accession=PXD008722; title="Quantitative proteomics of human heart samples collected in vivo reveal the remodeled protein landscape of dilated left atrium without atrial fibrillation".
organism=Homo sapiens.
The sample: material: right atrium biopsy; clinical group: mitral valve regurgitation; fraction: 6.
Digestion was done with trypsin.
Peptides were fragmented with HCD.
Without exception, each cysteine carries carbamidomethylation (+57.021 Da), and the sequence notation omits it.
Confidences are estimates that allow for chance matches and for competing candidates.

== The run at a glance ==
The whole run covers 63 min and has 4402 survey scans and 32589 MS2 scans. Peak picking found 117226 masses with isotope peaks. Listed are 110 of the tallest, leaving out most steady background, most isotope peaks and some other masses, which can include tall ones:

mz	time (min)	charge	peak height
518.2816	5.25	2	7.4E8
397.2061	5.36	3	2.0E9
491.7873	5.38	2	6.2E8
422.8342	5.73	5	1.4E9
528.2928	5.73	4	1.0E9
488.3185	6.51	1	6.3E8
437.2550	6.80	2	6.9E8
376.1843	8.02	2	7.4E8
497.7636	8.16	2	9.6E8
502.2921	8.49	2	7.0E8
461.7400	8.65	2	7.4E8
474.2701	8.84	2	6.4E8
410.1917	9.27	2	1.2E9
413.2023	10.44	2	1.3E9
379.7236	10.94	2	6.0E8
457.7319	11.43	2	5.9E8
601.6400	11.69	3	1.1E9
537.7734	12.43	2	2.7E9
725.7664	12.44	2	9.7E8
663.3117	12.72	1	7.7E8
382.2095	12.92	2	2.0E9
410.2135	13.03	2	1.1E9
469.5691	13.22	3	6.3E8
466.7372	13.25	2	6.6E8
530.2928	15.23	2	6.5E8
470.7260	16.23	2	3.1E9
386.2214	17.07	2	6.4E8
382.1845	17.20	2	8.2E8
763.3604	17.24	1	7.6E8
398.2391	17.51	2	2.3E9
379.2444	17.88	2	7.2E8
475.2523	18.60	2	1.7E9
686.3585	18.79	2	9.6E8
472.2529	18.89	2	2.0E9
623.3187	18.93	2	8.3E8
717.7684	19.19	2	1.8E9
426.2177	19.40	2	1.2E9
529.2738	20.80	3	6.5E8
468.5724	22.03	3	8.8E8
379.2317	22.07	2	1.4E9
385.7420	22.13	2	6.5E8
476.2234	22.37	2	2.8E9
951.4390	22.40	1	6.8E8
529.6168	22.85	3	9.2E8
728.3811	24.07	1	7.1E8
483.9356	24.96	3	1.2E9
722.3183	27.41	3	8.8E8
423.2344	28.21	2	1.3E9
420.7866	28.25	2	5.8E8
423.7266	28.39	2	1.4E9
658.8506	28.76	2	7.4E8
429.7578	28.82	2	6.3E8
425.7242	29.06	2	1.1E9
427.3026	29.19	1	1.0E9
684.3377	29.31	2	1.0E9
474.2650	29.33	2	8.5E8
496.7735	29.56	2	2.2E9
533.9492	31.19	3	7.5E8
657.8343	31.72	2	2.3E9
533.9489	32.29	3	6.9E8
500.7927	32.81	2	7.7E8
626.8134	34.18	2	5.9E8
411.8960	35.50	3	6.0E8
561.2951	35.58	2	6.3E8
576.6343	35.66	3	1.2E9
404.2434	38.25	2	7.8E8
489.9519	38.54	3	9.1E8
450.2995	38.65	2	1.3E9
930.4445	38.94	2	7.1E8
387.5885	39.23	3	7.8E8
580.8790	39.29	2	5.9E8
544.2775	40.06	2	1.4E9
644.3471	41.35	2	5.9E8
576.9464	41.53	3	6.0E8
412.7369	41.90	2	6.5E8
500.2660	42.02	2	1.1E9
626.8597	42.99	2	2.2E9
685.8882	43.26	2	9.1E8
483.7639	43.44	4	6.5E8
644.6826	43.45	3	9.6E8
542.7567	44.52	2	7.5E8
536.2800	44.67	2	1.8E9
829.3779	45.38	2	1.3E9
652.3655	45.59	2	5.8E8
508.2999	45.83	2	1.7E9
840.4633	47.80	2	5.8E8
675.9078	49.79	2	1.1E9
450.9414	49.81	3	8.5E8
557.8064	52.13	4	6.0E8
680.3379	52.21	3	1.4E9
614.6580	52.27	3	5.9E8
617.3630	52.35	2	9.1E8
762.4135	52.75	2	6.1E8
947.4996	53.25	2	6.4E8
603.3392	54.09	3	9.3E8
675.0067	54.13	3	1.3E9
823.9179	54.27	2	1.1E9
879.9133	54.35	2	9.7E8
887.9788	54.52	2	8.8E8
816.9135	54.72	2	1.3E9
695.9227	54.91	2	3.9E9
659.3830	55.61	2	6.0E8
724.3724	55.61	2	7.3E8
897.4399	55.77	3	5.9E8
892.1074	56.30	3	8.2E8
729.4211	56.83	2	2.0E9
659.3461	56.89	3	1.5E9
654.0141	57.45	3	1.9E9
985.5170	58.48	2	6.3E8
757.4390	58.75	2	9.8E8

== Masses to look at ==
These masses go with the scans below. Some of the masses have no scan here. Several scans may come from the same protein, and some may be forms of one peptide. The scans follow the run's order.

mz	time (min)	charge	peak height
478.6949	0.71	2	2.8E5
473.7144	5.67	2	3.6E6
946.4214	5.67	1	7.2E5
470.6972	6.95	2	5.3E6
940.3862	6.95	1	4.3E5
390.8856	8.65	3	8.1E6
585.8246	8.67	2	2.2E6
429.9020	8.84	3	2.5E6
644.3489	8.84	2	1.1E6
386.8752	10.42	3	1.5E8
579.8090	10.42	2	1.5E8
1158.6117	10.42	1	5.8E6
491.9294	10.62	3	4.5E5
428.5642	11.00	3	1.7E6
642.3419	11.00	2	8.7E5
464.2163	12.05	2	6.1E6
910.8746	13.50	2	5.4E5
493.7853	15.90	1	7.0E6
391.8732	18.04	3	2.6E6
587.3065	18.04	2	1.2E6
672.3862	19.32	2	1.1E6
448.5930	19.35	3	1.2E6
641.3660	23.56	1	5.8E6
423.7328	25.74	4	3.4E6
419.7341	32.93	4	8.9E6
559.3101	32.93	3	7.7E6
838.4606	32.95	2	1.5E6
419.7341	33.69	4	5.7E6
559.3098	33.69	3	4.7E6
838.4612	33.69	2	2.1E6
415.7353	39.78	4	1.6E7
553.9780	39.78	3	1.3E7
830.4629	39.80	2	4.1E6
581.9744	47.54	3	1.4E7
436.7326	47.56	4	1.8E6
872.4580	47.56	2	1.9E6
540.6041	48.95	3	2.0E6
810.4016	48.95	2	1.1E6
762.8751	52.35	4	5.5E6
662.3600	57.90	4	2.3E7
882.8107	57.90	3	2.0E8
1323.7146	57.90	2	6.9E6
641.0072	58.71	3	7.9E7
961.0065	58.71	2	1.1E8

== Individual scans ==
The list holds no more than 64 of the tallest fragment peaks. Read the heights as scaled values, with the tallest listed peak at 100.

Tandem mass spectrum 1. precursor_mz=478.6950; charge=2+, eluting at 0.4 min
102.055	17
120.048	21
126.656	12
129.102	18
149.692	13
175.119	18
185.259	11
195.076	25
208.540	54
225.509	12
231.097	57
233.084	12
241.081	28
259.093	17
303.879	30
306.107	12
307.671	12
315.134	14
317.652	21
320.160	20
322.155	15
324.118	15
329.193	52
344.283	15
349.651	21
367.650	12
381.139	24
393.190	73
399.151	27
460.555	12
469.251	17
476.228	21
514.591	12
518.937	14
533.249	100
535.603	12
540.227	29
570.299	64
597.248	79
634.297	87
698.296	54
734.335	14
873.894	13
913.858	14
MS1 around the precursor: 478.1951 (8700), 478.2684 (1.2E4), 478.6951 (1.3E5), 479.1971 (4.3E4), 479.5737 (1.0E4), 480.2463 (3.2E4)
Candidate peptides:
- EETGM[Oxidation]AM[Oxidation]R (99%)
Protein: Protein-glutamine gamma-glutamyltransferase 2 (TGM2, P21980)
Peak annotations: 175.119 y1, 322.155 y2, 393.190 y3, 540.227 y4, 597.248 y5, 698.296 y6, 349.651 y6^2, 259.093 b2, 329.193 y3-CH4SO, 476.228 y4-CH4SO, 533.249 y5-CH4SO, 634.297 y6-CH4SO, 317.652 y6-CH4SO^2, 241.081 b2-H2O, 399.151 b4-H2O, 102.055 a1, 231.097 a2

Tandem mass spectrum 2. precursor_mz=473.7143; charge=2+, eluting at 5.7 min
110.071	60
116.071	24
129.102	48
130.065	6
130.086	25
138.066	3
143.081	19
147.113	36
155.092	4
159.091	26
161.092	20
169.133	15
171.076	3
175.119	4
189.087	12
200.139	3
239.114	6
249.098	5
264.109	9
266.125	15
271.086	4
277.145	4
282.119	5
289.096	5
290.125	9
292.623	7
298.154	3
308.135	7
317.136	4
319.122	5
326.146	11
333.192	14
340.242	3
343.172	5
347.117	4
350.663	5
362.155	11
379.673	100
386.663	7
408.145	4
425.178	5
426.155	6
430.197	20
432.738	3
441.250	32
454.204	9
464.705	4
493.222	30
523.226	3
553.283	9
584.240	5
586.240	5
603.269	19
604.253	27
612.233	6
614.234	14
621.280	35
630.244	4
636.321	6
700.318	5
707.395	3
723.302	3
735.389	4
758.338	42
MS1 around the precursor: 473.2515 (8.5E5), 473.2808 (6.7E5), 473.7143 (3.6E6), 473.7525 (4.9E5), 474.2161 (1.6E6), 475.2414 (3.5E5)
Candidate peptides:
- STHQCWK (99%)
Protein: Inorganic pyrophosphatase 2, mitochondrial (PPA2, Q9H2U2)
Peak annotations: 147.113 y1, 333.192 y2, 493.222 y3, 621.280 y4, 758.338 y5, 379.673 y5^2, 430.197 y6^2, 189.087 b2, 326.146 b3, 454.204 b4, 614.234 b5, 129.102 y1-H2O, 130.086 y1-NH3, 603.269 y4-H2O, 604.253 y4-NH3, 171.076 b2-H2O, 308.135 b3-H2O, 161.092 a2, 298.154 a3, 586.240 a5, 464.705 p-H2O^2, 239.114 int TH, 266.125 int HQ, 289.096 int QC, 319.122 int CW-CO, 347.117 int CW, 426.155 int HQC, 612.233 int HQCW, 110.071 imm(H), 159.091 imm(W)

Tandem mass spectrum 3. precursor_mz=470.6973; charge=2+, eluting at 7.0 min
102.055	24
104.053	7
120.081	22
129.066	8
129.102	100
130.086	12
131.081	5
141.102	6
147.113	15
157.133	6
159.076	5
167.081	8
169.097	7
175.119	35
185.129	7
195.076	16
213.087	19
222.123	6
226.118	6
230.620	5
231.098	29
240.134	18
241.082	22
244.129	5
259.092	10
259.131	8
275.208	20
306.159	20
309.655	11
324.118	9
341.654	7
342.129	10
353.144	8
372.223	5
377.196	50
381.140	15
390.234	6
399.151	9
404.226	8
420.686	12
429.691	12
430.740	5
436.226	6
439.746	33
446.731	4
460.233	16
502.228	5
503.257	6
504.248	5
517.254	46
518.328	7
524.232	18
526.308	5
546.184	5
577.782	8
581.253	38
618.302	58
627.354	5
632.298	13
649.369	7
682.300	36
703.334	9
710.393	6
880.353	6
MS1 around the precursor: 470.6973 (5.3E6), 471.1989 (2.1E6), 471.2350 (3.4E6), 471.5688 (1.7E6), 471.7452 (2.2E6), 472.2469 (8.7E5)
Relative to scan 1, this peptide measures about 16.00 Da lighter. The peaks in common include that scan's b2 and y1. Shifted by that mass: that scan's y2 to 306.159, y3 to 377.196, y4 to 524.232, y5 to 581.253, y6 to 682.300.
Candidate peptides:
- EETGM[Oxidation]AMR (99%)
Protein: Protein-glutamine gamma-glutamyltransferase 2 (TGM2, P21980)
Peak annotations: 175.119 y1, 306.159 y2, 377.196 y3, 524.232 y4, 581.253 y5, 682.300 y6, 341.654 y6^2, 259.092 b2, 460.233 y4-CH4SO, 517.254 y5-CH4SO, 618.302 y6-CH4SO, 309.655 y6-CH4SO^2, 241.082 b2-H2O, 342.129 b3-H2O, 399.151 b4-H2O, 546.184 b5-H2O, 102.055 a1, 231.098 a2, 104.053 imm(M)

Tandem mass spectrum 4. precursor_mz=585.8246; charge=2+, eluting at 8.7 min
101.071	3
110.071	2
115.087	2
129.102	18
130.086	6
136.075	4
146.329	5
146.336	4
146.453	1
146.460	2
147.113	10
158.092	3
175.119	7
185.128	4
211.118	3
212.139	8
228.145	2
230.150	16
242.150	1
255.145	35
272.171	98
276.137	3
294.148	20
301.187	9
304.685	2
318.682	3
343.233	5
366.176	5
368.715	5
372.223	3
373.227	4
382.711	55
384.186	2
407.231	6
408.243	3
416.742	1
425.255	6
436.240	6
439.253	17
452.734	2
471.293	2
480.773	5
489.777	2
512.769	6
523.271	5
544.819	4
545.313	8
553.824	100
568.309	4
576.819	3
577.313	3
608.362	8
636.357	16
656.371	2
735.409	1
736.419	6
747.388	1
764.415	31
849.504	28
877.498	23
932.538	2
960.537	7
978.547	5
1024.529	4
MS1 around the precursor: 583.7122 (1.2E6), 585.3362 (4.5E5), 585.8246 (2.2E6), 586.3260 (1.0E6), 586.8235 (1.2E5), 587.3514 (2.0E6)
Candidate peptides:
- ARAHSIQIM[Oxidation]K (99%)
Protein: Large ribosomal subunit protein eL20 (RPL18A, Q02543)
Peak annotations: 147.113 y1, 294.148 y2, 407.231 y3, 735.409 y6, 228.145 b2, 436.240 b4, 523.271 b5, 636.357 b6, 318.682 b6^2, 764.415 b7, 382.711 b7^2, 877.498 b8, 439.253 b8^2, 1024.529 b9, 512.769 b9^2, 129.102 y1-H2O, 130.086 y1-NH3, 230.150 y2-CH4SO, 276.137 y2-H2O, 343.233 y3-CH4SO, 471.293 y4-CH4SO, 211.118 b2-NH3, 747.388 b7-NH3, 960.537 b9-CH4SO, 408.243 a4, 608.362 a6, 736.419 a7, 849.504 a8, 553.824 p-CH4SO^2, 576.819 p-H2O^2, 577.313 p-NH3^2, 101.071 imm(Q), 110.071 imm(H)

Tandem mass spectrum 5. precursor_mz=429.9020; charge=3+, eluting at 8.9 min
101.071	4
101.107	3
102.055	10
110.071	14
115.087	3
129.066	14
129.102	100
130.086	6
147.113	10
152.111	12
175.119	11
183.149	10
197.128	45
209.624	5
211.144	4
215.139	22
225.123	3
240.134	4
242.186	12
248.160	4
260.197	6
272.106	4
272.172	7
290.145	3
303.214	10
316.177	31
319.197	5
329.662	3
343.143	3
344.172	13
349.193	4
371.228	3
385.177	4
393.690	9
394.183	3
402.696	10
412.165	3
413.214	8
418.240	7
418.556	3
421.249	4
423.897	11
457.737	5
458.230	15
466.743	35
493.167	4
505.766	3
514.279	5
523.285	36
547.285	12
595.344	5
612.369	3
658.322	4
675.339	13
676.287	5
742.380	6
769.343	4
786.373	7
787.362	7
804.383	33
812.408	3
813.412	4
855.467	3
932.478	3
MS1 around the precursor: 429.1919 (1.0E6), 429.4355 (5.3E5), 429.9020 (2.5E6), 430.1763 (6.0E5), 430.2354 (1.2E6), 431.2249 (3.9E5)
Candidate peptides:
- EILKEQEN[Deamidated]RK (99%)
Protein: Parkinson disease protein 7 (PARK7, Q99497)
Peak annotations: 147.113 y1, 303.214 y2, 152.111 y2^2, 418.240 y3, 209.624 y3^2, 547.285 y4, 675.339 y5, 804.383 y6, 402.696 y6^2, 932.478 y7, 466.743 y7^2, 523.285 y8^2, 349.193 y8^3, 129.102 y1-H2O, 130.086 y1-NH3, 329.662 y5-NH3^2, 786.373 y6-H2O, 787.362 y6-NH3, 393.690 y6-H2O^2, 394.183 y6-NH3^2, 457.737 y7-H2O^2, 458.230 y7-NH3^2, 514.279 y8-H2O^2, 225.123 b2-H2O, 595.344 b5-H2O, 102.055 a1, 215.139 a2, 423.897 p-H2O^3, 242.186 int LK, 371.228 int LKE, 101.071 imm(Q), 101.107 imm(K)

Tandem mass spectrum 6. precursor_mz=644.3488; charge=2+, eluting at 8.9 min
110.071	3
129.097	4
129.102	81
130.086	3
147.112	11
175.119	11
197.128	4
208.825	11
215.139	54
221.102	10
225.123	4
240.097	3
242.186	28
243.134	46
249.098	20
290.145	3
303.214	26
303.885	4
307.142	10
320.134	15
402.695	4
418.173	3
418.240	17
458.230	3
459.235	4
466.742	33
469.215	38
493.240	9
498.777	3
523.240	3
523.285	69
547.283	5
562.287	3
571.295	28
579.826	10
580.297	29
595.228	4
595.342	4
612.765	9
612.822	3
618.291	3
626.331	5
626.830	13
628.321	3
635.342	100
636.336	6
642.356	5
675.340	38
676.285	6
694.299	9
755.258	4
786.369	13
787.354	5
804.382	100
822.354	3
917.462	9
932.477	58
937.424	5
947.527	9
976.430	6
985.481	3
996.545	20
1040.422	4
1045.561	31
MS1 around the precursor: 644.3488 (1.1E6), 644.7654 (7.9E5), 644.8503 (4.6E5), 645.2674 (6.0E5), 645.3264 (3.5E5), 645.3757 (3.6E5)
Same neutral mass as scan 5, in a different charge state and at about the same time. Shared peaks include scan 5's y3, y4, y5, y6, y6^2, y7, y7^2 and y8^2.
Candidate peptides:
- EILKEQEN[Deamidated]RK (99%)
Protein: Parkinson disease protein 7 (PARK7, Q99497)
Peak annotations: 147.112 y1, 303.214 y2, 418.240 y3, 547.283 y4, 675.340 y5, 804.382 y6, 402.695 y6^2, 932.477 y7, 466.742 y7^2, 1045.561 y8, 523.285 y8^2, 579.826 y9^2, 243.134 b2, 985.481 b8, 493.240 b8^2, 571.295 b9^2, 129.102 y1-H2O, 130.086 y1-NH3, 786.369 y6-H2O, 787.354 y6-NH3, 458.230 y7-NH3^2, 225.123 b2-H2O, 595.342 b5-H2O, 562.287 b9-H2O^2, 215.139 a2, 635.342 p-H2O^2, 242.186 int LK

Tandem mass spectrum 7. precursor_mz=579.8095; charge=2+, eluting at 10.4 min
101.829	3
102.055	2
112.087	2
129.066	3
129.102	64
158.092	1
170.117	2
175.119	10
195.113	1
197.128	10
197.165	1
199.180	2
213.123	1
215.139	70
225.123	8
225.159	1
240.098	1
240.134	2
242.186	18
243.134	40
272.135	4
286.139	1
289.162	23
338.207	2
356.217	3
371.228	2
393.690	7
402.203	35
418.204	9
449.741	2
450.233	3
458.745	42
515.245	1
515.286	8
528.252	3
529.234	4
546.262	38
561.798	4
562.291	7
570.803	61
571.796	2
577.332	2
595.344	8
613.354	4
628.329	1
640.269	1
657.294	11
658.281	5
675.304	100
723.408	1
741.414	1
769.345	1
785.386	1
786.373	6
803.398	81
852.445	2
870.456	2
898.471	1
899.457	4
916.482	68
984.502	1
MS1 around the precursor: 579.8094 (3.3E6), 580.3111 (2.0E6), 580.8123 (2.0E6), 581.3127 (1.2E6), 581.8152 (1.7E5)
Relative to scan 6, the neutral mass is about 129.08 Da lighter. The peaks in common include scan 6's b2. Shifted by that mass: scan 6's y3 to 289.162 (y2 here), y4 to 418.204 (y3 here), y5 to 546.262 (y4 here), y6 to 675.304 (y5 here), y7 to 803.398 (y6 here).
Candidate peptides:
- EILKEQENR (99%)
Protein: Parkinson disease protein 7 (PARK7, Q99497)
Peak annotations: 175.119 y1, 289.162 y2, 418.204 y3, 546.262 y4, 675.304 y5, 803.398 y6, 402.203 y6^2, 916.482 y7, 458.745 y7^2, 515.286 y8^2, 243.134 b2, 356.217 b3, 613.354 b5, 741.414 b6, 870.456 b7, 984.502 b8, 158.092 y1-NH3, 272.135 y2-NH3, 528.252 y4-H2O, 529.234 y4-NH3, 657.294 y5-H2O, 658.281 y5-NH3, 785.386 y6-H2O, 786.373 y6-NH3, 393.690 y6-NH3^2, 898.471 y7-H2O, 899.457 y7-NH3, 449.741 y7-H2O^2, 450.233 y7-NH3^2, 225.123 b2-H2O, 338.207 b3-H2O, 595.344 b5-H2O, 723.408 b6-H2O, 852.445 b7-H2O, 102.055 a1, 215.139 a2, 570.803 p-H2O^2, 242.186 int LK, 371.228 int LKE, 515.245 int KEQE, 112.087 imm(R-NH3)

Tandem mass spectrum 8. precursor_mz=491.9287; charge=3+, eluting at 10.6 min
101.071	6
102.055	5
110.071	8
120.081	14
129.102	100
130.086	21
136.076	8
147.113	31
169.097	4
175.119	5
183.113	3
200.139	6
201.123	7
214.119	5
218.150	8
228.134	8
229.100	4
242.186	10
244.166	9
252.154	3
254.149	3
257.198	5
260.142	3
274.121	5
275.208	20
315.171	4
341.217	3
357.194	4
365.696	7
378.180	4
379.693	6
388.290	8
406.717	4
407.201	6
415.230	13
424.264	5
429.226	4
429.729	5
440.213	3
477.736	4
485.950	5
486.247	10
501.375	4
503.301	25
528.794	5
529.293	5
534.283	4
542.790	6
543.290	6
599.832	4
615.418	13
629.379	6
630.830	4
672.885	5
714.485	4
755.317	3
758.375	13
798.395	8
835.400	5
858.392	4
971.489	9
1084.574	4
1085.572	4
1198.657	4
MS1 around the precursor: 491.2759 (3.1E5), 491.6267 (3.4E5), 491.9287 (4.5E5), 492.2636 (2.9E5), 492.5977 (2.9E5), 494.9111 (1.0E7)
Candidate peptides:
- VNSKEENGIPMKK (90%)
Protein: Inorganic pyrophosphatase 2, mitochondrial (PPA2, Q9H2U2)
Peak annotations: 147.113 y1, 275.208 y2, 503.301 y4, 252.154 y4^2, 630.830 y11^2, 214.119 b2, 858.392 b8, 486.247 b9^2, 129.102 y1-H2O, 130.086 y1-NH3, 257.198 y2-H2O, 357.194 int PMK, 102.055 imm(E)

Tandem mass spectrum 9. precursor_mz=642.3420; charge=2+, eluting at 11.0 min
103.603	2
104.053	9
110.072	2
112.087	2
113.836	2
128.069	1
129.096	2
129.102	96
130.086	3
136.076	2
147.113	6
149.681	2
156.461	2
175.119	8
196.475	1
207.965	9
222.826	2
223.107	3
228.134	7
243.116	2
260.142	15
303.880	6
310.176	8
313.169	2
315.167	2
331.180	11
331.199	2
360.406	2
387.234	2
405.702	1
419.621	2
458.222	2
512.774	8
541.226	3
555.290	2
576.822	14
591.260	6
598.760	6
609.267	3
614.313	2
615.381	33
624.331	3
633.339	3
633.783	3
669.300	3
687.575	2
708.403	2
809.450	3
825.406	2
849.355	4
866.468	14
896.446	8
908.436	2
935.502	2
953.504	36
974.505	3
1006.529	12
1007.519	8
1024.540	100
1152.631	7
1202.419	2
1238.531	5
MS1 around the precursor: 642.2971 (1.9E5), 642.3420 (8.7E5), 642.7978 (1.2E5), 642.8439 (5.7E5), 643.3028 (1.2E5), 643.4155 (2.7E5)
Candidate peptides:
- MKASGTLREYK (99%)
Protein: Large ribosomal subunit protein eL20 (RPL18A, Q02543)
Peak annotations: 147.113 y1, 310.176 y2, 708.403 y5, 809.450 y6, 866.468 y7, 953.504 y8, 1024.540 y9, 512.774 y9^2, 1152.631 y10, 576.822 y10^2, 260.142 b2, 331.180 b3, 974.505 b9, 129.102 y1-H2O, 130.086 y1-NH3, 935.502 y8-H2O, 1006.529 y9-H2O, 1007.519 y9-NH3, 243.116 b2-NH3, 313.169 b3-H2O, 633.339 p-H2O^2, 104.053 imm(M), 112.087 imm(R-NH3), 136.076 imm(Y)

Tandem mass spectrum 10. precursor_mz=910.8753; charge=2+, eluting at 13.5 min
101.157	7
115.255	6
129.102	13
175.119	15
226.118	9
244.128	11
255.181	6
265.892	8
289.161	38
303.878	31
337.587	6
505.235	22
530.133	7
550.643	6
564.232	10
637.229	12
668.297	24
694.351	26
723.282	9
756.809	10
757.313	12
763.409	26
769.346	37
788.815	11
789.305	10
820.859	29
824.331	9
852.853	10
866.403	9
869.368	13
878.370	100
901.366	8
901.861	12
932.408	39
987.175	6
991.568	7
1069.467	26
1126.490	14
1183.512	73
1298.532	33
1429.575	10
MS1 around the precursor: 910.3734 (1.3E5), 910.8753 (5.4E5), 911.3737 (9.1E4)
Candidate peptides:
- DKM[Oxidation]MN[Deamidated]GGHYTYSENR with an M+1 precursor (90%)
Protein: Parkinson disease protein 7 (PARK7, Q99497)
Peak annotations: 175.119 y1, 289.161 y2, 505.235 y4, 668.297 y5, 769.346 y6, 932.408 y7, 1069.467 y8, 1126.490 y9, 1183.512 y10, 1298.532 y11, 1429.575 y12, 788.815 y13^2, 852.853 y14^2, 244.128 b2, 637.229 b5, 756.809 y13-CH4SO^2, 820.859 y14-CH4SO^2, 226.118 b2-H2O, 824.331 b8-CH4SO, 878.370 p-CH4SO^2, 901.366 p-H2O^2, 901.861 p-NH3^2, 757.313 y13-CH4SO^2 iso1

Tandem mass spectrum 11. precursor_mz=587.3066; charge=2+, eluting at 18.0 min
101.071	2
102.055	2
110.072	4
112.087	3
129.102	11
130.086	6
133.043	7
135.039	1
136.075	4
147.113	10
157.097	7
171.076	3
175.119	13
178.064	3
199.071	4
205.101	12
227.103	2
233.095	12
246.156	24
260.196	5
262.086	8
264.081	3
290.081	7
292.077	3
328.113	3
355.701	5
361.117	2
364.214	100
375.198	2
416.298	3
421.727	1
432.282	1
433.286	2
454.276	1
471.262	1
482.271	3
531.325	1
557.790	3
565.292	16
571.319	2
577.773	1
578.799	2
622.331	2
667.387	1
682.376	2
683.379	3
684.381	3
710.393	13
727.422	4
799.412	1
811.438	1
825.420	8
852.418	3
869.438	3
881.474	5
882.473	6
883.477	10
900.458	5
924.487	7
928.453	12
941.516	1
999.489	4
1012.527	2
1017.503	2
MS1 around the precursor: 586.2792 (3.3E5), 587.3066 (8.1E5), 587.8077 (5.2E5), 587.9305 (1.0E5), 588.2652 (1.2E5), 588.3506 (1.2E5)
Candidate peptides:
- TMVDPVREAR (99%)
Protein: Surfeit locus protein 1 (SURF1, Q15526)
Peak annotations: 175.119 y1, 246.156 y2, 375.198 y3, 727.422 y6, 364.214 y6^2, 421.727 y7^2, 941.516 y8, 471.262 y8^2, 233.095 b2, 799.412 b7, 928.453 b8, 999.489 b9, 710.393 y6-NH3, 355.701 y6-NH3^2, 825.420 y7-NH3, 924.487 y8-NH3, 205.101 a2, 900.458 a8, 482.271 int PVRE, 102.055 imm(E), 112.087 imm(R-NH3)
Probably mixed in: CEAQSYTAIK [z=2] - 147.113 y1, 260.196 y2, 290.081 b2, 361.117 b3, 432.282 y4, 682.376 y6, 881.474 y8

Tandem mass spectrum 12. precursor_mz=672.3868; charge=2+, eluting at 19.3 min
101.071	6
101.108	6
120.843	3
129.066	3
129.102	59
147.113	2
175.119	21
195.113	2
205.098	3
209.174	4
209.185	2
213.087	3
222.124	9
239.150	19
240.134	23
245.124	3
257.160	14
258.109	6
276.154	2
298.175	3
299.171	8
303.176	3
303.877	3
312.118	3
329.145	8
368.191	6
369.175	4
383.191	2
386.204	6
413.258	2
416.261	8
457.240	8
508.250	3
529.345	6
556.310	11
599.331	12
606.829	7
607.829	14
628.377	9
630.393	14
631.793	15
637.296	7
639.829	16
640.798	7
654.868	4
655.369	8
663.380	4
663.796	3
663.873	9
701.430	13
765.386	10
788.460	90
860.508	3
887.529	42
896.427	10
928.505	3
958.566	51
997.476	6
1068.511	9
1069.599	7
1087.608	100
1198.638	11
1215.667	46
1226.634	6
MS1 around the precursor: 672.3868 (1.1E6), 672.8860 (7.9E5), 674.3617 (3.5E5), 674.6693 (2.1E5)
Candidate peptides:
- KQEAVSATIIQR (99%)
Protein: Sodium channel protein type 7 subunit alpha (SCN7A, Q01118)
Peak annotations: 175.119 y1, 303.176 y2, 416.261 y3, 529.345 y4, 630.393 y5, 701.430 y6, 788.460 y7, 887.529 y8, 958.566 y9, 1087.608 y10, 1215.667 y11, 257.160 b2, 386.204 b3, 457.240 b4, 556.310 b5, 928.505 b9, 1069.599 y10-H2O, 1198.638 y11-NH3, 599.331 y11-H2O^2, 239.150 b2-H2O, 240.134 b2-NH3, 368.191 b3-H2O, 369.175 b3-NH3, 101.108 a1, 663.380 p-H2O^2, 663.873 p-NH3^2, 258.109 int QE, 329.145 int QEA, 101.071 imm(Q)
Probably mixed in: EM[Oxidation]ATMKEEFGR [z=2] - 508.250 y4, 637.296 y5, 765.386 y6, 896.427 y7, 997.476 y8, 1068.511 y9

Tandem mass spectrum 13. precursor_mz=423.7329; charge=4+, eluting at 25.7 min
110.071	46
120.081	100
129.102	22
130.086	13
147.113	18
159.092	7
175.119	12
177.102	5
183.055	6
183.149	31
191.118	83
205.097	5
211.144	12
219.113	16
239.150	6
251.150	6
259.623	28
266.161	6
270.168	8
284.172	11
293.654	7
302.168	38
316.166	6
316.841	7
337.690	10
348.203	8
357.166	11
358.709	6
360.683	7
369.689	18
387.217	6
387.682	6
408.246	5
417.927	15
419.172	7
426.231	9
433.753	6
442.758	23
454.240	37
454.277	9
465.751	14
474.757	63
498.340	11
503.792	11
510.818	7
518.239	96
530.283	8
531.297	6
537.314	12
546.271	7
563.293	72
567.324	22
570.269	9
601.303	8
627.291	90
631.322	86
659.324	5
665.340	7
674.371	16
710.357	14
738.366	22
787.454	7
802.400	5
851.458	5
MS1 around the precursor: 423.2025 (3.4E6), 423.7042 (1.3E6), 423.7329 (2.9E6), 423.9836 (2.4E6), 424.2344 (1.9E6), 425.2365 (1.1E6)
Candidate peptides:
- VRM[Oxidation]DLLPLHM[Oxidation]GLHK (99%)
Protein: Protein-glutamine gamma-glutamyltransferase 2 (TGM2, P21980)
Peak annotations: 147.113 y1, 284.172 y2, 454.277 y4, 738.366 y6, 369.689 y6^2, 851.458 y7, 426.231 y7^2, 474.757 y8^2, 316.841 y8^3, 531.297 y9^2, 518.239 b4, 259.623 b4^2, 631.322 b5, 316.166 b5^2, 129.102 y1-H2O, 130.086 y1-NH3, 266.161 y2-H2O, 537.314 y5-CH4SO, 674.371 y6-CH4SO, 337.690 y6-CH4SO^2, 787.454 y7-CH4SO, 442.758 y8-CH4SO^2, 710.357 y12-NH3^2, 239.150 b2-NH3, 120.081 b2-NH3^2, 454.240 b4-CH4SO, 567.324 b5-CH4SO, 183.149 int LP-CO, 211.144 int LP, 251.150 int LH, 348.203 int PLH, 419.172 int RM[Oxidation]D, 665.340 int PLHM[Oxidation]GL, 110.071 imm(H)

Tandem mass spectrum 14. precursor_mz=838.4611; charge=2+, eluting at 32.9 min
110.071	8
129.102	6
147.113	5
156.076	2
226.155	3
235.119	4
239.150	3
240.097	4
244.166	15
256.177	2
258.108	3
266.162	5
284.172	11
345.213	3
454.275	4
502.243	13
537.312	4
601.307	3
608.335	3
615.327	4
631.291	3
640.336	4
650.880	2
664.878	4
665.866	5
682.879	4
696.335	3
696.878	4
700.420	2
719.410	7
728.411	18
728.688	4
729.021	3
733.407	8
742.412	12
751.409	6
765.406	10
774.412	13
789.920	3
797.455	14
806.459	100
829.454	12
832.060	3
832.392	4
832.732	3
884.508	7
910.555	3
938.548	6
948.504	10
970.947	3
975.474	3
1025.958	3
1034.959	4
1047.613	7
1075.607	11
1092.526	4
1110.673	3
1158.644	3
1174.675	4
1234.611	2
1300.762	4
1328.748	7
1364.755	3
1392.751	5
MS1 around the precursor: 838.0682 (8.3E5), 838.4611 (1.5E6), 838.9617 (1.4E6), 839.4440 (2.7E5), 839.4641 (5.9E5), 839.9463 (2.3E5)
Against scan 13, the neutral mass is about 15.99 Da lighter. The peaks in common include scan 13's y1, y2 and y4. Moved by the same mass: scan 13's b4 to 502.243, b5 to 615.327.
Candidate peptides:
- VRMDLLPLHM[Oxidation]GLHK (99%)
Protein: Protein-glutamine gamma-glutamyltransferase 2 (TGM2, P21980)
Peak annotations: 147.113 y1, 284.172 y2, 454.275 y4, 601.307 y5, 948.504 y8, 1174.675 y10, 256.177 b2, 502.243 b4, 615.327 b5, 728.411 b6, 938.548 b8, 1075.607 b9, 640.336 b11^2, 1392.751 b12, 696.878 b12^2, 765.406 b13^2, 129.102 y1-H2O, 266.162 y2-H2O, 537.312 y5-CH4SO, 884.508 y8-CH4SO, 1110.673 y10-CH4SO, 239.150 b2-NH3, 1158.644 b10-CH4SO, 1328.748 b12-CH4SO, 700.420 a6, 910.555 a8, 1047.613 a9, 1364.755 a12, 806.459 p-CH4SO^2, 829.454 p-H2O^2, 110.071 imm(H)

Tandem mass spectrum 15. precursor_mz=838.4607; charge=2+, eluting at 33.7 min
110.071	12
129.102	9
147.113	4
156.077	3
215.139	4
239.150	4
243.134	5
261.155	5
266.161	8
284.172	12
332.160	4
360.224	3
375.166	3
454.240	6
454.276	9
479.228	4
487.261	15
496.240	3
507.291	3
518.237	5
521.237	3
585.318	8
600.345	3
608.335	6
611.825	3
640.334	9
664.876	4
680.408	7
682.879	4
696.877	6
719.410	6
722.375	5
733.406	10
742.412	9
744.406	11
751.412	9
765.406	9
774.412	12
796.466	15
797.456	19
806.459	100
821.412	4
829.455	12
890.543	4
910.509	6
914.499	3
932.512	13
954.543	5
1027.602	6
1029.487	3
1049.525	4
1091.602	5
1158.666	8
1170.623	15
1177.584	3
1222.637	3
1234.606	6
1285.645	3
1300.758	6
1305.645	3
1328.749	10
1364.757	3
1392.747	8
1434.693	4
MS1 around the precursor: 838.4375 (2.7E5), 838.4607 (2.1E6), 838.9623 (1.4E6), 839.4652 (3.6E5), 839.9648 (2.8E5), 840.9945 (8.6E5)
Same precursor as scan 14. A modification may sit on another residue here, which would move the fragments between the two sites. Shared peaks include that scan's b11^2, b12, b12^2, b13^2, y1, y2 and y4.
Candidate peptides:
- VRM[Oxidation]DLLPLHMGLHK (99%)
Protein: Protein-glutamine gamma-glutamyltransferase 2 (TGM2, P21980)
Peak annotations: 147.113 y1, 284.172 y2, 454.276 y4, 585.318 y5, 722.375 y6, 932.512 y8, 518.237 b4, 744.406 b6, 954.543 b8, 1091.602 b9, 1222.637 b10, 611.825 b10^2, 640.334 b11^2, 1392.747 b12, 696.877 b12^2, 765.406 b13^2, 129.102 y1-H2O, 266.161 y2-H2O, 239.150 b2-NH3, 454.240 b4-CH4SO, 680.408 b6-CH4SO, 890.543 b8-CH4SO, 1027.602 b9-CH4SO, 1328.749 b12-CH4SO, 1364.757 a12, 806.459 p-CH4SO^2, 829.455 p-H2O^2, 110.071 imm(H)

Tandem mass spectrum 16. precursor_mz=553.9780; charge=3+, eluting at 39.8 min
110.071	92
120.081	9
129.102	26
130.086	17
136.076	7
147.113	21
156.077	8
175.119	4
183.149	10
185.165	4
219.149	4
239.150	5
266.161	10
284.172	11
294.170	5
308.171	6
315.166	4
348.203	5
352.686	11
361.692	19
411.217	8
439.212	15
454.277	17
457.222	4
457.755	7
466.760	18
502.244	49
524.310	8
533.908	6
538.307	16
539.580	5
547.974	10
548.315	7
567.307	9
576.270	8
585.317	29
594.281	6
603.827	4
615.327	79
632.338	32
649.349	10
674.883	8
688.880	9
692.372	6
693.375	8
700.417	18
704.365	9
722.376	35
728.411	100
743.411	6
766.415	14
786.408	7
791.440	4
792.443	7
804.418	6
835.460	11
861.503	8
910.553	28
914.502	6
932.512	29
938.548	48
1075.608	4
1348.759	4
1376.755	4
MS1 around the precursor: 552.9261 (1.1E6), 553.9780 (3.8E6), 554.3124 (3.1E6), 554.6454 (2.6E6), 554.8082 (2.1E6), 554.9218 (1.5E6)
Compared with scan 15, the neutral mass is about 15.99 Da lighter. Recurring here: that scan's y1, y2, y4, y5, y6 and y8. Shifted by that mass, divided by the ion's charge: scan 15's b4 to 502.244, b6 to 728.411, b8 to 938.548, b9 to 1075.608, b10^2 to 603.827.
Candidate peptides:
- VRMDLLPLHMGLHK (99%)
Protein: Protein-glutamine gamma-glutamyltransferase 2 (TGM2, P21980)
Peak annotations: 147.113 y1, 284.172 y2, 454.277 y4, 585.317 y5, 722.376 y6, 361.692 y6^2, 835.460 y7, 932.512 y8, 466.760 y8^2, 502.244 b4, 615.327 b5, 308.171 b5^2, 728.411 b6, 938.548 b8, 1075.608 b9, 538.307 b9^2, 603.827 b10^2, 632.338 b11^2, 1376.755 b12, 688.880 b12^2, 129.102 y1-H2O, 130.086 y1-NH3, 266.161 y2-H2O, 239.150 b2-NH3, 120.081 b2-NH3^2, 700.417 a6, 910.553 a8, 1348.759 a12, 547.974 p-H2O^3, 348.203 int PLH, 439.212 int LHMG, 649.349 int PLHMGL, 110.071 imm(H)

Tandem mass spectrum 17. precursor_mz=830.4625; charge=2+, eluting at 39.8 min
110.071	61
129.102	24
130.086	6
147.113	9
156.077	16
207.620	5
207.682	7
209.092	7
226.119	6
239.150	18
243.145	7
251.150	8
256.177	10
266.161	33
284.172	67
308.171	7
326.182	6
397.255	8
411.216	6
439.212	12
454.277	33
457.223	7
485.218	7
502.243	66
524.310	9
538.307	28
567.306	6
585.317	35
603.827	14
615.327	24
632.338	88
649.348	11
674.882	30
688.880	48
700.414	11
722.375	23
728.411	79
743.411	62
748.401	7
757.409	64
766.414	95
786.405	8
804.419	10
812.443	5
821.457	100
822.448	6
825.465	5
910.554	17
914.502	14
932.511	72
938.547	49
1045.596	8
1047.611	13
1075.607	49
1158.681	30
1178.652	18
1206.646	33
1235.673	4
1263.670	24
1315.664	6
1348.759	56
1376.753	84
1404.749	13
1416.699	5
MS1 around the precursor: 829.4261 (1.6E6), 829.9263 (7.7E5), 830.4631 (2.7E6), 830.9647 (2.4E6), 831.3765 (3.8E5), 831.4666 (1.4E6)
The same neutral mass as scan 16, in a different charge state and at about the same time. Recurring here: that scan's b12, b12^2, y1, y2, y4, y5, y6 and y8.
Candidate peptides:
- VRMDLLPLHMGLHK (99%)
Protein: Protein-glutamine gamma-glutamyltransferase 2 (TGM2, P21980)
Peak annotations: 147.113 y1, 284.172 y2, 397.255 y3, 454.277 y4, 585.317 y5, 722.375 y6, 932.511 y8, 1045.596 y9, 1158.681 y10, 1404.749 y12, 256.177 b2, 502.243 b4, 615.327 b5, 728.411 b6, 825.465 b7, 938.547 b8, 1075.607 b9, 538.307 b9^2, 1206.646 b10, 603.827 b10^2, 1263.670 b11, 632.338 b11^2, 1376.753 b12, 688.880 b12^2, 757.409 b13^2, 129.102 y1-H2O, 130.086 y1-NH3, 266.161 y2-H2O, 239.150 b2-NH3, 485.218 b4-NH3, 748.401 b13-H2O^2, 700.414 a6, 910.554 a8, 1047.611 a9, 1178.652 a10, 1235.673 a11, 1348.759 a12, 821.457 p-H2O^2, 251.150 int LH, 308.171 int GLH, 439.212 int LHMG, 649.348 int PLHMGL, 110.071 imm(H)

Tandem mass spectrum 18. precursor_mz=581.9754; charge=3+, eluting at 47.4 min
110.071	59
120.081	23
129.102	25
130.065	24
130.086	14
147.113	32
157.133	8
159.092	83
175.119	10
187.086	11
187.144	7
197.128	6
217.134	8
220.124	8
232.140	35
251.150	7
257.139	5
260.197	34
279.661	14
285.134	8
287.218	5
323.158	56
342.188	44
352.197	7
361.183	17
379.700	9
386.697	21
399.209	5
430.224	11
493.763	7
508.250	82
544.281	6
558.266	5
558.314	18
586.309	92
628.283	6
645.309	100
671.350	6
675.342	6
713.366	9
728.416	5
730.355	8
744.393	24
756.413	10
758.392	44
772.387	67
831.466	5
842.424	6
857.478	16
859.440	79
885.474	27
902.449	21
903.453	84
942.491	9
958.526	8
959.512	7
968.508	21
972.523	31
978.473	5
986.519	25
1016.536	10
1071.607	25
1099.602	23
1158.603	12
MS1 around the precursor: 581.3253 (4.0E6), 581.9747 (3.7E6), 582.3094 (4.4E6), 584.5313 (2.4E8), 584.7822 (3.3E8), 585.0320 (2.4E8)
Candidate peptides:
- RGQPFWLTLHFEGR (99%)
Protein: Protein-glutamine gamma-glutamyltransferase 2 (TGM2, P21980)
Peak annotations: 175.119 y1, 232.140 y2, 361.183 y3, 508.250 y4, 645.309 y5, 323.158 y5^2, 758.392 y6, 379.700 y6^2, 859.440 y7, 430.224 y7^2, 972.523 y8, 1158.603 y9, 342.188 b3, 220.124 b4^2, 586.309 b5, 772.387 b6, 386.697 b6^2, 885.474 b7, 986.519 b8, 493.763 b8^2, 1099.602 b9, 628.283 y5-NH3, 968.508 b8-H2O, 558.314 a5, 744.393 a6, 857.478 a7, 958.526 a8, 1071.607 a9, 251.150 int LH, 257.139 int HF-CO, 285.134 int HF, 352.197 int TLH, 110.071 imm(H), 120.081 imm(F), 159.092 imm(W)

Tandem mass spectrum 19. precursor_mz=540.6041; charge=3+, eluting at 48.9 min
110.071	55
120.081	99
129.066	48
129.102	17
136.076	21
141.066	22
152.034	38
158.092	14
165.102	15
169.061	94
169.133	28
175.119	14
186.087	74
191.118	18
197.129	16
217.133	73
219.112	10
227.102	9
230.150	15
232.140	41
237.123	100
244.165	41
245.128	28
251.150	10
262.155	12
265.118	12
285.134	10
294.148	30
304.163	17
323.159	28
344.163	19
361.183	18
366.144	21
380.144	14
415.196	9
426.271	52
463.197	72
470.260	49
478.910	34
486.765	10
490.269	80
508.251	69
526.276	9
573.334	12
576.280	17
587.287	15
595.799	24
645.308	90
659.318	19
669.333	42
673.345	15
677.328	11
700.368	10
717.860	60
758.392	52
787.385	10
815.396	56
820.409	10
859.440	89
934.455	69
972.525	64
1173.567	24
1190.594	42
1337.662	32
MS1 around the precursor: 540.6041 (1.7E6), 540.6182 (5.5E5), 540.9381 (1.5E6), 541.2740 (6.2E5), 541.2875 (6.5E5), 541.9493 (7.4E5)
Relative to scan 18, this peptide measures about 124.11 Da lighter. Recurring here: scan 18's y2, y3, y4, y5, y5^2, y6, y7 and y8.
Candidate peptides:
- GQPFW[Dioxidation]LTLHFEGR (90%)
Protein: Protein-glutamine gamma-glutamyltransferase 2 (TGM2, P21980)
Peak annotations: 175.119 y1, 232.140 y2, 361.183 y3, 508.251 y4, 645.308 y5, 323.159 y5^2, 758.392 y6, 859.440 y7, 972.525 y8, 486.765 y8^2, 1190.594 y9, 595.799 y9^2, 1337.662 y10, 669.333 y10^2, 717.860 y11^2, 478.910 y11^3, 186.087 b2, 1173.567 y9-NH3, 587.287 y9-NH3^2, 169.061 b2-NH3, 158.092 a2, 217.133 int PF-CO, 245.128 int PF, 251.150 int LH, 285.134 int HF, 366.144 int FW[Dioxidation], 463.197 int PFW[Dioxidation], 576.280 int PFW[Dioxidation]L, 677.328 int PFW[Dioxidation]LT, 110.071 imm(H), 120.081 imm(F)

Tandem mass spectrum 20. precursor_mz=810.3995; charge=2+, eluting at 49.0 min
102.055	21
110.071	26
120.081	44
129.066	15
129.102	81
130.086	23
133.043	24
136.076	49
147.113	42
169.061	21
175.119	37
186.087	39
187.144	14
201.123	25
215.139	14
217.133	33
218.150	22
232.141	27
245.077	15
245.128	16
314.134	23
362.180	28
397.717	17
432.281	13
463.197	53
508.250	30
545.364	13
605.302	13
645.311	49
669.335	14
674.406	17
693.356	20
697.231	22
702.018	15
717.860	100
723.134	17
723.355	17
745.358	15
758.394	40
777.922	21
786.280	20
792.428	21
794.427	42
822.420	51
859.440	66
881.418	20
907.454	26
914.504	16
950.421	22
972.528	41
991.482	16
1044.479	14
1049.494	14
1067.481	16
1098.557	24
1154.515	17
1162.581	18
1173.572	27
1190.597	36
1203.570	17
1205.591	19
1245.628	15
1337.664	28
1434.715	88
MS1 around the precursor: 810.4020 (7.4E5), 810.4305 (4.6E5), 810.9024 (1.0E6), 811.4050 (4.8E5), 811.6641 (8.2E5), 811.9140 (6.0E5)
Same neutral mass as scan 19, at another charge and at about the same time. The peaks in common include scan 19's y5, y6, y7, y8, y9, y10, y10^2 and y11^2.
Candidate peptides:
- GQPFW[Dioxidation]LTLHFEGR (90%)
Protein: Protein-glutamine gamma-glutamyltransferase 2 (TGM2, P21980)
Peak annotations: 175.119 y1, 232.141 y2, 508.250 y4, 645.311 y5, 758.394 y6, 859.440 y7, 972.528 y8, 1190.597 y9, 1337.664 y10, 669.335 y10^2, 1434.715 y11, 717.860 y11^2, 186.087 b2, 1173.572 y9-NH3, 169.061 b2-NH3, 187.144 int LT-CO, 215.139 int LT, 217.133 int PF-CO, 245.128 int PF, 463.197 int PFW[Dioxidation], 102.055 imm(E), 110.071 imm(H), 120.081 imm(F)

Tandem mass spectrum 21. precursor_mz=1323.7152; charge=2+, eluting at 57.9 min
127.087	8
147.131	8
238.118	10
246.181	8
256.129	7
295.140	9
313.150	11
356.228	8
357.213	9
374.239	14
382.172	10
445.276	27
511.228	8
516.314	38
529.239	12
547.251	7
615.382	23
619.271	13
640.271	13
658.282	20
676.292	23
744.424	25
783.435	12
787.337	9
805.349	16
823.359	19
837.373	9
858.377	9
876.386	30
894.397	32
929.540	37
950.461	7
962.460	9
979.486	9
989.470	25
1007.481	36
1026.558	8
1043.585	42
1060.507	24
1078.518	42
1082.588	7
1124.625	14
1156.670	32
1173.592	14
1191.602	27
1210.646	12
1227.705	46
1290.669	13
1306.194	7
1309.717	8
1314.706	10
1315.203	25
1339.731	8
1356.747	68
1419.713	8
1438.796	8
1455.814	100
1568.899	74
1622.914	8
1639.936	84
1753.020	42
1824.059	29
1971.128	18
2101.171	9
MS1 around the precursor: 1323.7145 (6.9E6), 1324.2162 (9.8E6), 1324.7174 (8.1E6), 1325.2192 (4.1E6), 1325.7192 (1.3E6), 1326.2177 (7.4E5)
Candidate peptides:
- GPGTSFEFALAIVEALNGKEVAAQVK (98%)
Protein: Parkinson disease protein 7 (PARK7, Q99497)
Peak annotations: 246.181 y2, 374.239 y3, 445.276 y4, 516.314 y5, 615.382 y6, 744.424 y7, 929.540 y9, 1043.585 y10, 1156.670 y11, 1227.705 y12, 1356.747 y13, 1455.814 y14, 1568.899 y15, 1639.936 y16, 1753.020 y17, 1824.059 y18, 1971.128 y19, 313.150 b4, 547.251 b6, 676.292 b7, 823.359 b8, 894.397 b9, 1007.481 b10, 1078.518 b11, 1191.602 b12, 1290.669 b13, 1419.713 b14, 356.228 y3-H2O, 357.213 y3-NH3, 1026.558 y10-NH3, 1339.731 y13-NH3, 1438.796 y14-NH3, 1622.914 y16-NH3, 295.140 b4-H2O, 382.172 b5-H2O, 529.239 b6-H2O, 658.282 b7-H2O, 805.349 b8-H2O, 876.386 b9-H2O, 989.470 b10-H2O, 1060.507 b11-H2O, 1173.592 b12-H2O, 127.087 a2, 979.486 a10, 1314.706 p-H2O^2, 1315.203 p-NH3^2, 238.118 int PGT-H2O, 256.129 int PGT, 619.271 int PGTSFE

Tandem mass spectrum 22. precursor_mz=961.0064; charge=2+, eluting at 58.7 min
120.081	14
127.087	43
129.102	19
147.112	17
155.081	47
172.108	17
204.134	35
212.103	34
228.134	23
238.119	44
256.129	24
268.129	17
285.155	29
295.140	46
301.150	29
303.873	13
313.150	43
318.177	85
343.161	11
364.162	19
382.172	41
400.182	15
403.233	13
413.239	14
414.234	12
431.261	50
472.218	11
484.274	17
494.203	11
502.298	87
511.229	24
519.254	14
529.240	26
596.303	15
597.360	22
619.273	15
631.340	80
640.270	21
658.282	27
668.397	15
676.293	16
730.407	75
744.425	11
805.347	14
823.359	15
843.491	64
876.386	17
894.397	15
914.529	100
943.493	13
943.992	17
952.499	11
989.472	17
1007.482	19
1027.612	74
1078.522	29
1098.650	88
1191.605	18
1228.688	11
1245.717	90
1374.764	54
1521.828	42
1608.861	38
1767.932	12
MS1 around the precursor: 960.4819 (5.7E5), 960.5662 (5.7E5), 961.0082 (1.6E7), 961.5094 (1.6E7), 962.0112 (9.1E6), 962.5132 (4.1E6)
Against scan 21, the neutral mass is about 725.42 Da lighter. The peaks in common include that scan's b4, b7, b8, b9, b10, b11 and b12. Moved by the same mass: that scan's y10 to 318.177 (y3 here), y11 to 431.261 (y4 here), y12 to 502.298 (y5 here), y13 to 631.340 (y6 here), y14 to 730.407 (y7 here).
Candidate peptides:
- GPGTSFEFALAIVEALNGK (99%)
Protein: Parkinson disease protein 7 (PARK7, Q99497)
Peak annotations: 147.112 y1, 204.134 y2, 318.177 y3, 431.261 y4, 502.298 y5, 631.340 y6, 730.407 y7, 843.491 y8, 914.529 y9, 1027.612 y10, 1098.650 y11, 1245.717 y12, 1374.764 y13, 1521.828 y14, 1608.861 y15, 155.081 b2, 212.103 b3, 313.150 b4, 400.182 b5, 676.293 b7, 823.359 b8, 894.397 b9, 1007.482 b10, 1078.522 b11, 1191.605 b12, 129.102 y1-H2O, 301.150 y3-NH3, 414.234 y4-NH3, 1228.688 y12-NH3, 295.140 b4-H2O, 382.172 b5-H2O, 529.240 b6-H2O, 658.282 b7-H2O, 805.347 b8-H2O, 876.386 b9-H2O, 989.472 b10-H2O, 127.087 a2, 285.155 a4, 952.499 p-NH3^2, 228.134 int LN, 238.119 int PGT-H2O, 256.129 int PGT, 343.161 int PGTS, 403.233 int FALA, 413.239 int AIVE, 619.273 int PGTSFE, 120.081 imm(F)

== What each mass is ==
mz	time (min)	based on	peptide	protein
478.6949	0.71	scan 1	EETGM[Oxidation]AM[Oxidation]R	TGM2
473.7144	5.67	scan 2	STHQCWK	PPA2
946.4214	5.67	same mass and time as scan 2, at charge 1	STHQCWK	PPA2
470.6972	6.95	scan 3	EETGM[Oxidation]AMR	TGM2
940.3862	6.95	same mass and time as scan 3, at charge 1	EETGM[Oxidation]AMR	TGM2
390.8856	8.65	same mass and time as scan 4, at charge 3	ARAHSIQIM[Oxidation]K	RPL18A
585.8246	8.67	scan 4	ARAHSIQIM[Oxidation]K	RPL18A
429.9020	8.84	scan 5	EILKEQEN[Deamidated]RK	PARK7
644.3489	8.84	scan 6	EILKEQEN[Deamidated]RK	PARK7
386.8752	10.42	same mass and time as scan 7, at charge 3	EILKEQENR	PARK7
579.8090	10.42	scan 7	EILKEQENR	PARK7
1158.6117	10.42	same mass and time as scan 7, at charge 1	EILKEQENR	PARK7
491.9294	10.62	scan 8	VNSKEENGIPMKK	PPA2
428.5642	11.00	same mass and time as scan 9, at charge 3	MKASGTLREYK	RPL18A
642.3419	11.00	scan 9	MKASGTLREYK	RPL18A
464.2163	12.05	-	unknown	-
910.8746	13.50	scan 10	DKM[Oxidation]MN[Deamidated]GGHYTYSENR with an M+1 precursor	PARK7
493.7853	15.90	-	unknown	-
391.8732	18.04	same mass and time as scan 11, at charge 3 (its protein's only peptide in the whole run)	TMVDPVREAR	SURF1 (rests on one peptide)
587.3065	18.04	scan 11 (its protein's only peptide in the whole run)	TMVDPVREAR	SURF1 (rests on one peptide)
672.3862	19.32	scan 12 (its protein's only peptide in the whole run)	KQEAVSATIIQR	SCN7A (rests on one peptide)
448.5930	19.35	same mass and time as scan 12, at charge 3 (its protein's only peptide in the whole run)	KQEAVSATIIQR	SCN7A (rests on one peptide)
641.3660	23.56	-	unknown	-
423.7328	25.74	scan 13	VRM[Oxidation]DLLPLHM[Oxidation]GLHK	TGM2
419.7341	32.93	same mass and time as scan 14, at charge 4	VRMDLLPLHM[Oxidation]GLHK	TGM2
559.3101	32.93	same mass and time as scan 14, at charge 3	VRMDLLPLHM[Oxidation]GLHK	TGM2
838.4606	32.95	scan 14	VRMDLLPLHM[Oxidation]GLHK	TGM2
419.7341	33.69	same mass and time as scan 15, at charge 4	VRM[Oxidation]DLLPLHMGLHK	TGM2
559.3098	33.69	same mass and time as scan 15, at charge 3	VRM[Oxidation]DLLPLHMGLHK	TGM2
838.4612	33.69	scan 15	VRM[Oxidation]DLLPLHMGLHK	TGM2
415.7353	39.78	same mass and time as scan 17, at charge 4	VRMDLLPLHMGLHK	TGM2
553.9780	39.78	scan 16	VRMDLLPLHMGLHK	TGM2
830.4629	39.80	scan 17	VRMDLLPLHMGLHK	TGM2
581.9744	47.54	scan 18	RGQPFWLTLHFEGR	TGM2
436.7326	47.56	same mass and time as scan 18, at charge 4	RGQPFWLTLHFEGR	TGM2
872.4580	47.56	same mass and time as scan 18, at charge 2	RGQPFWLTLHFEGR	TGM2
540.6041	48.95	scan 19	GQPFW[Dioxidation]LTLHFEGR	TGM2
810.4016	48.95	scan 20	GQPFW[Dioxidation]LTLHFEGR	TGM2
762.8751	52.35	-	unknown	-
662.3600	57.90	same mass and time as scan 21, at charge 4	GPGTSFEFALAIVEALNGKEVAAQVK	PARK7
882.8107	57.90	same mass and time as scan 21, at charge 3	GPGTSFEFALAIVEALNGKEVAAQVK	PARK7
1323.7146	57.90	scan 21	GPGTSFEFALAIVEALNGKEVAAQVK	PARK7
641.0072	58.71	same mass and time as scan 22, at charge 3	GPGTSFEFALAIVEALNGK	PARK7
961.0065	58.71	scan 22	GPGTSFEFALAIVEALNGK	PARK7

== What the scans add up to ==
- Scans 1, 3, 13, 14, 15, 16, 17, 18, 19 and 20: 4 peptides of Protein-glutamine gamma-glutamyltransferase 2 (TGM2, P21980). These scans cover residues 35-48, 469-476 and 650-663 of its 687 residues.
- Scans 2 and 8: 2 peptides of Inorganic pyrophosphatase 2, mitochondrial (PPA2, Q9H2U2). These scans cover residues 70-82 and 270-276 of its 334 residues.
- Scans 4 and 9: 2 peptides of Large ribosomal subunit protein eL20 (RPL18A, Q02543). These scans cover residues 1-11 and 119-128 of its 176 residues.
- Scans 5, 6, 7, 10, 21 and 22: 5 peptides of Parkinson disease protein 7 (PARK7, Q99497). These scans cover residues 90-99, 131-145 and 157-182 of its 189 residues.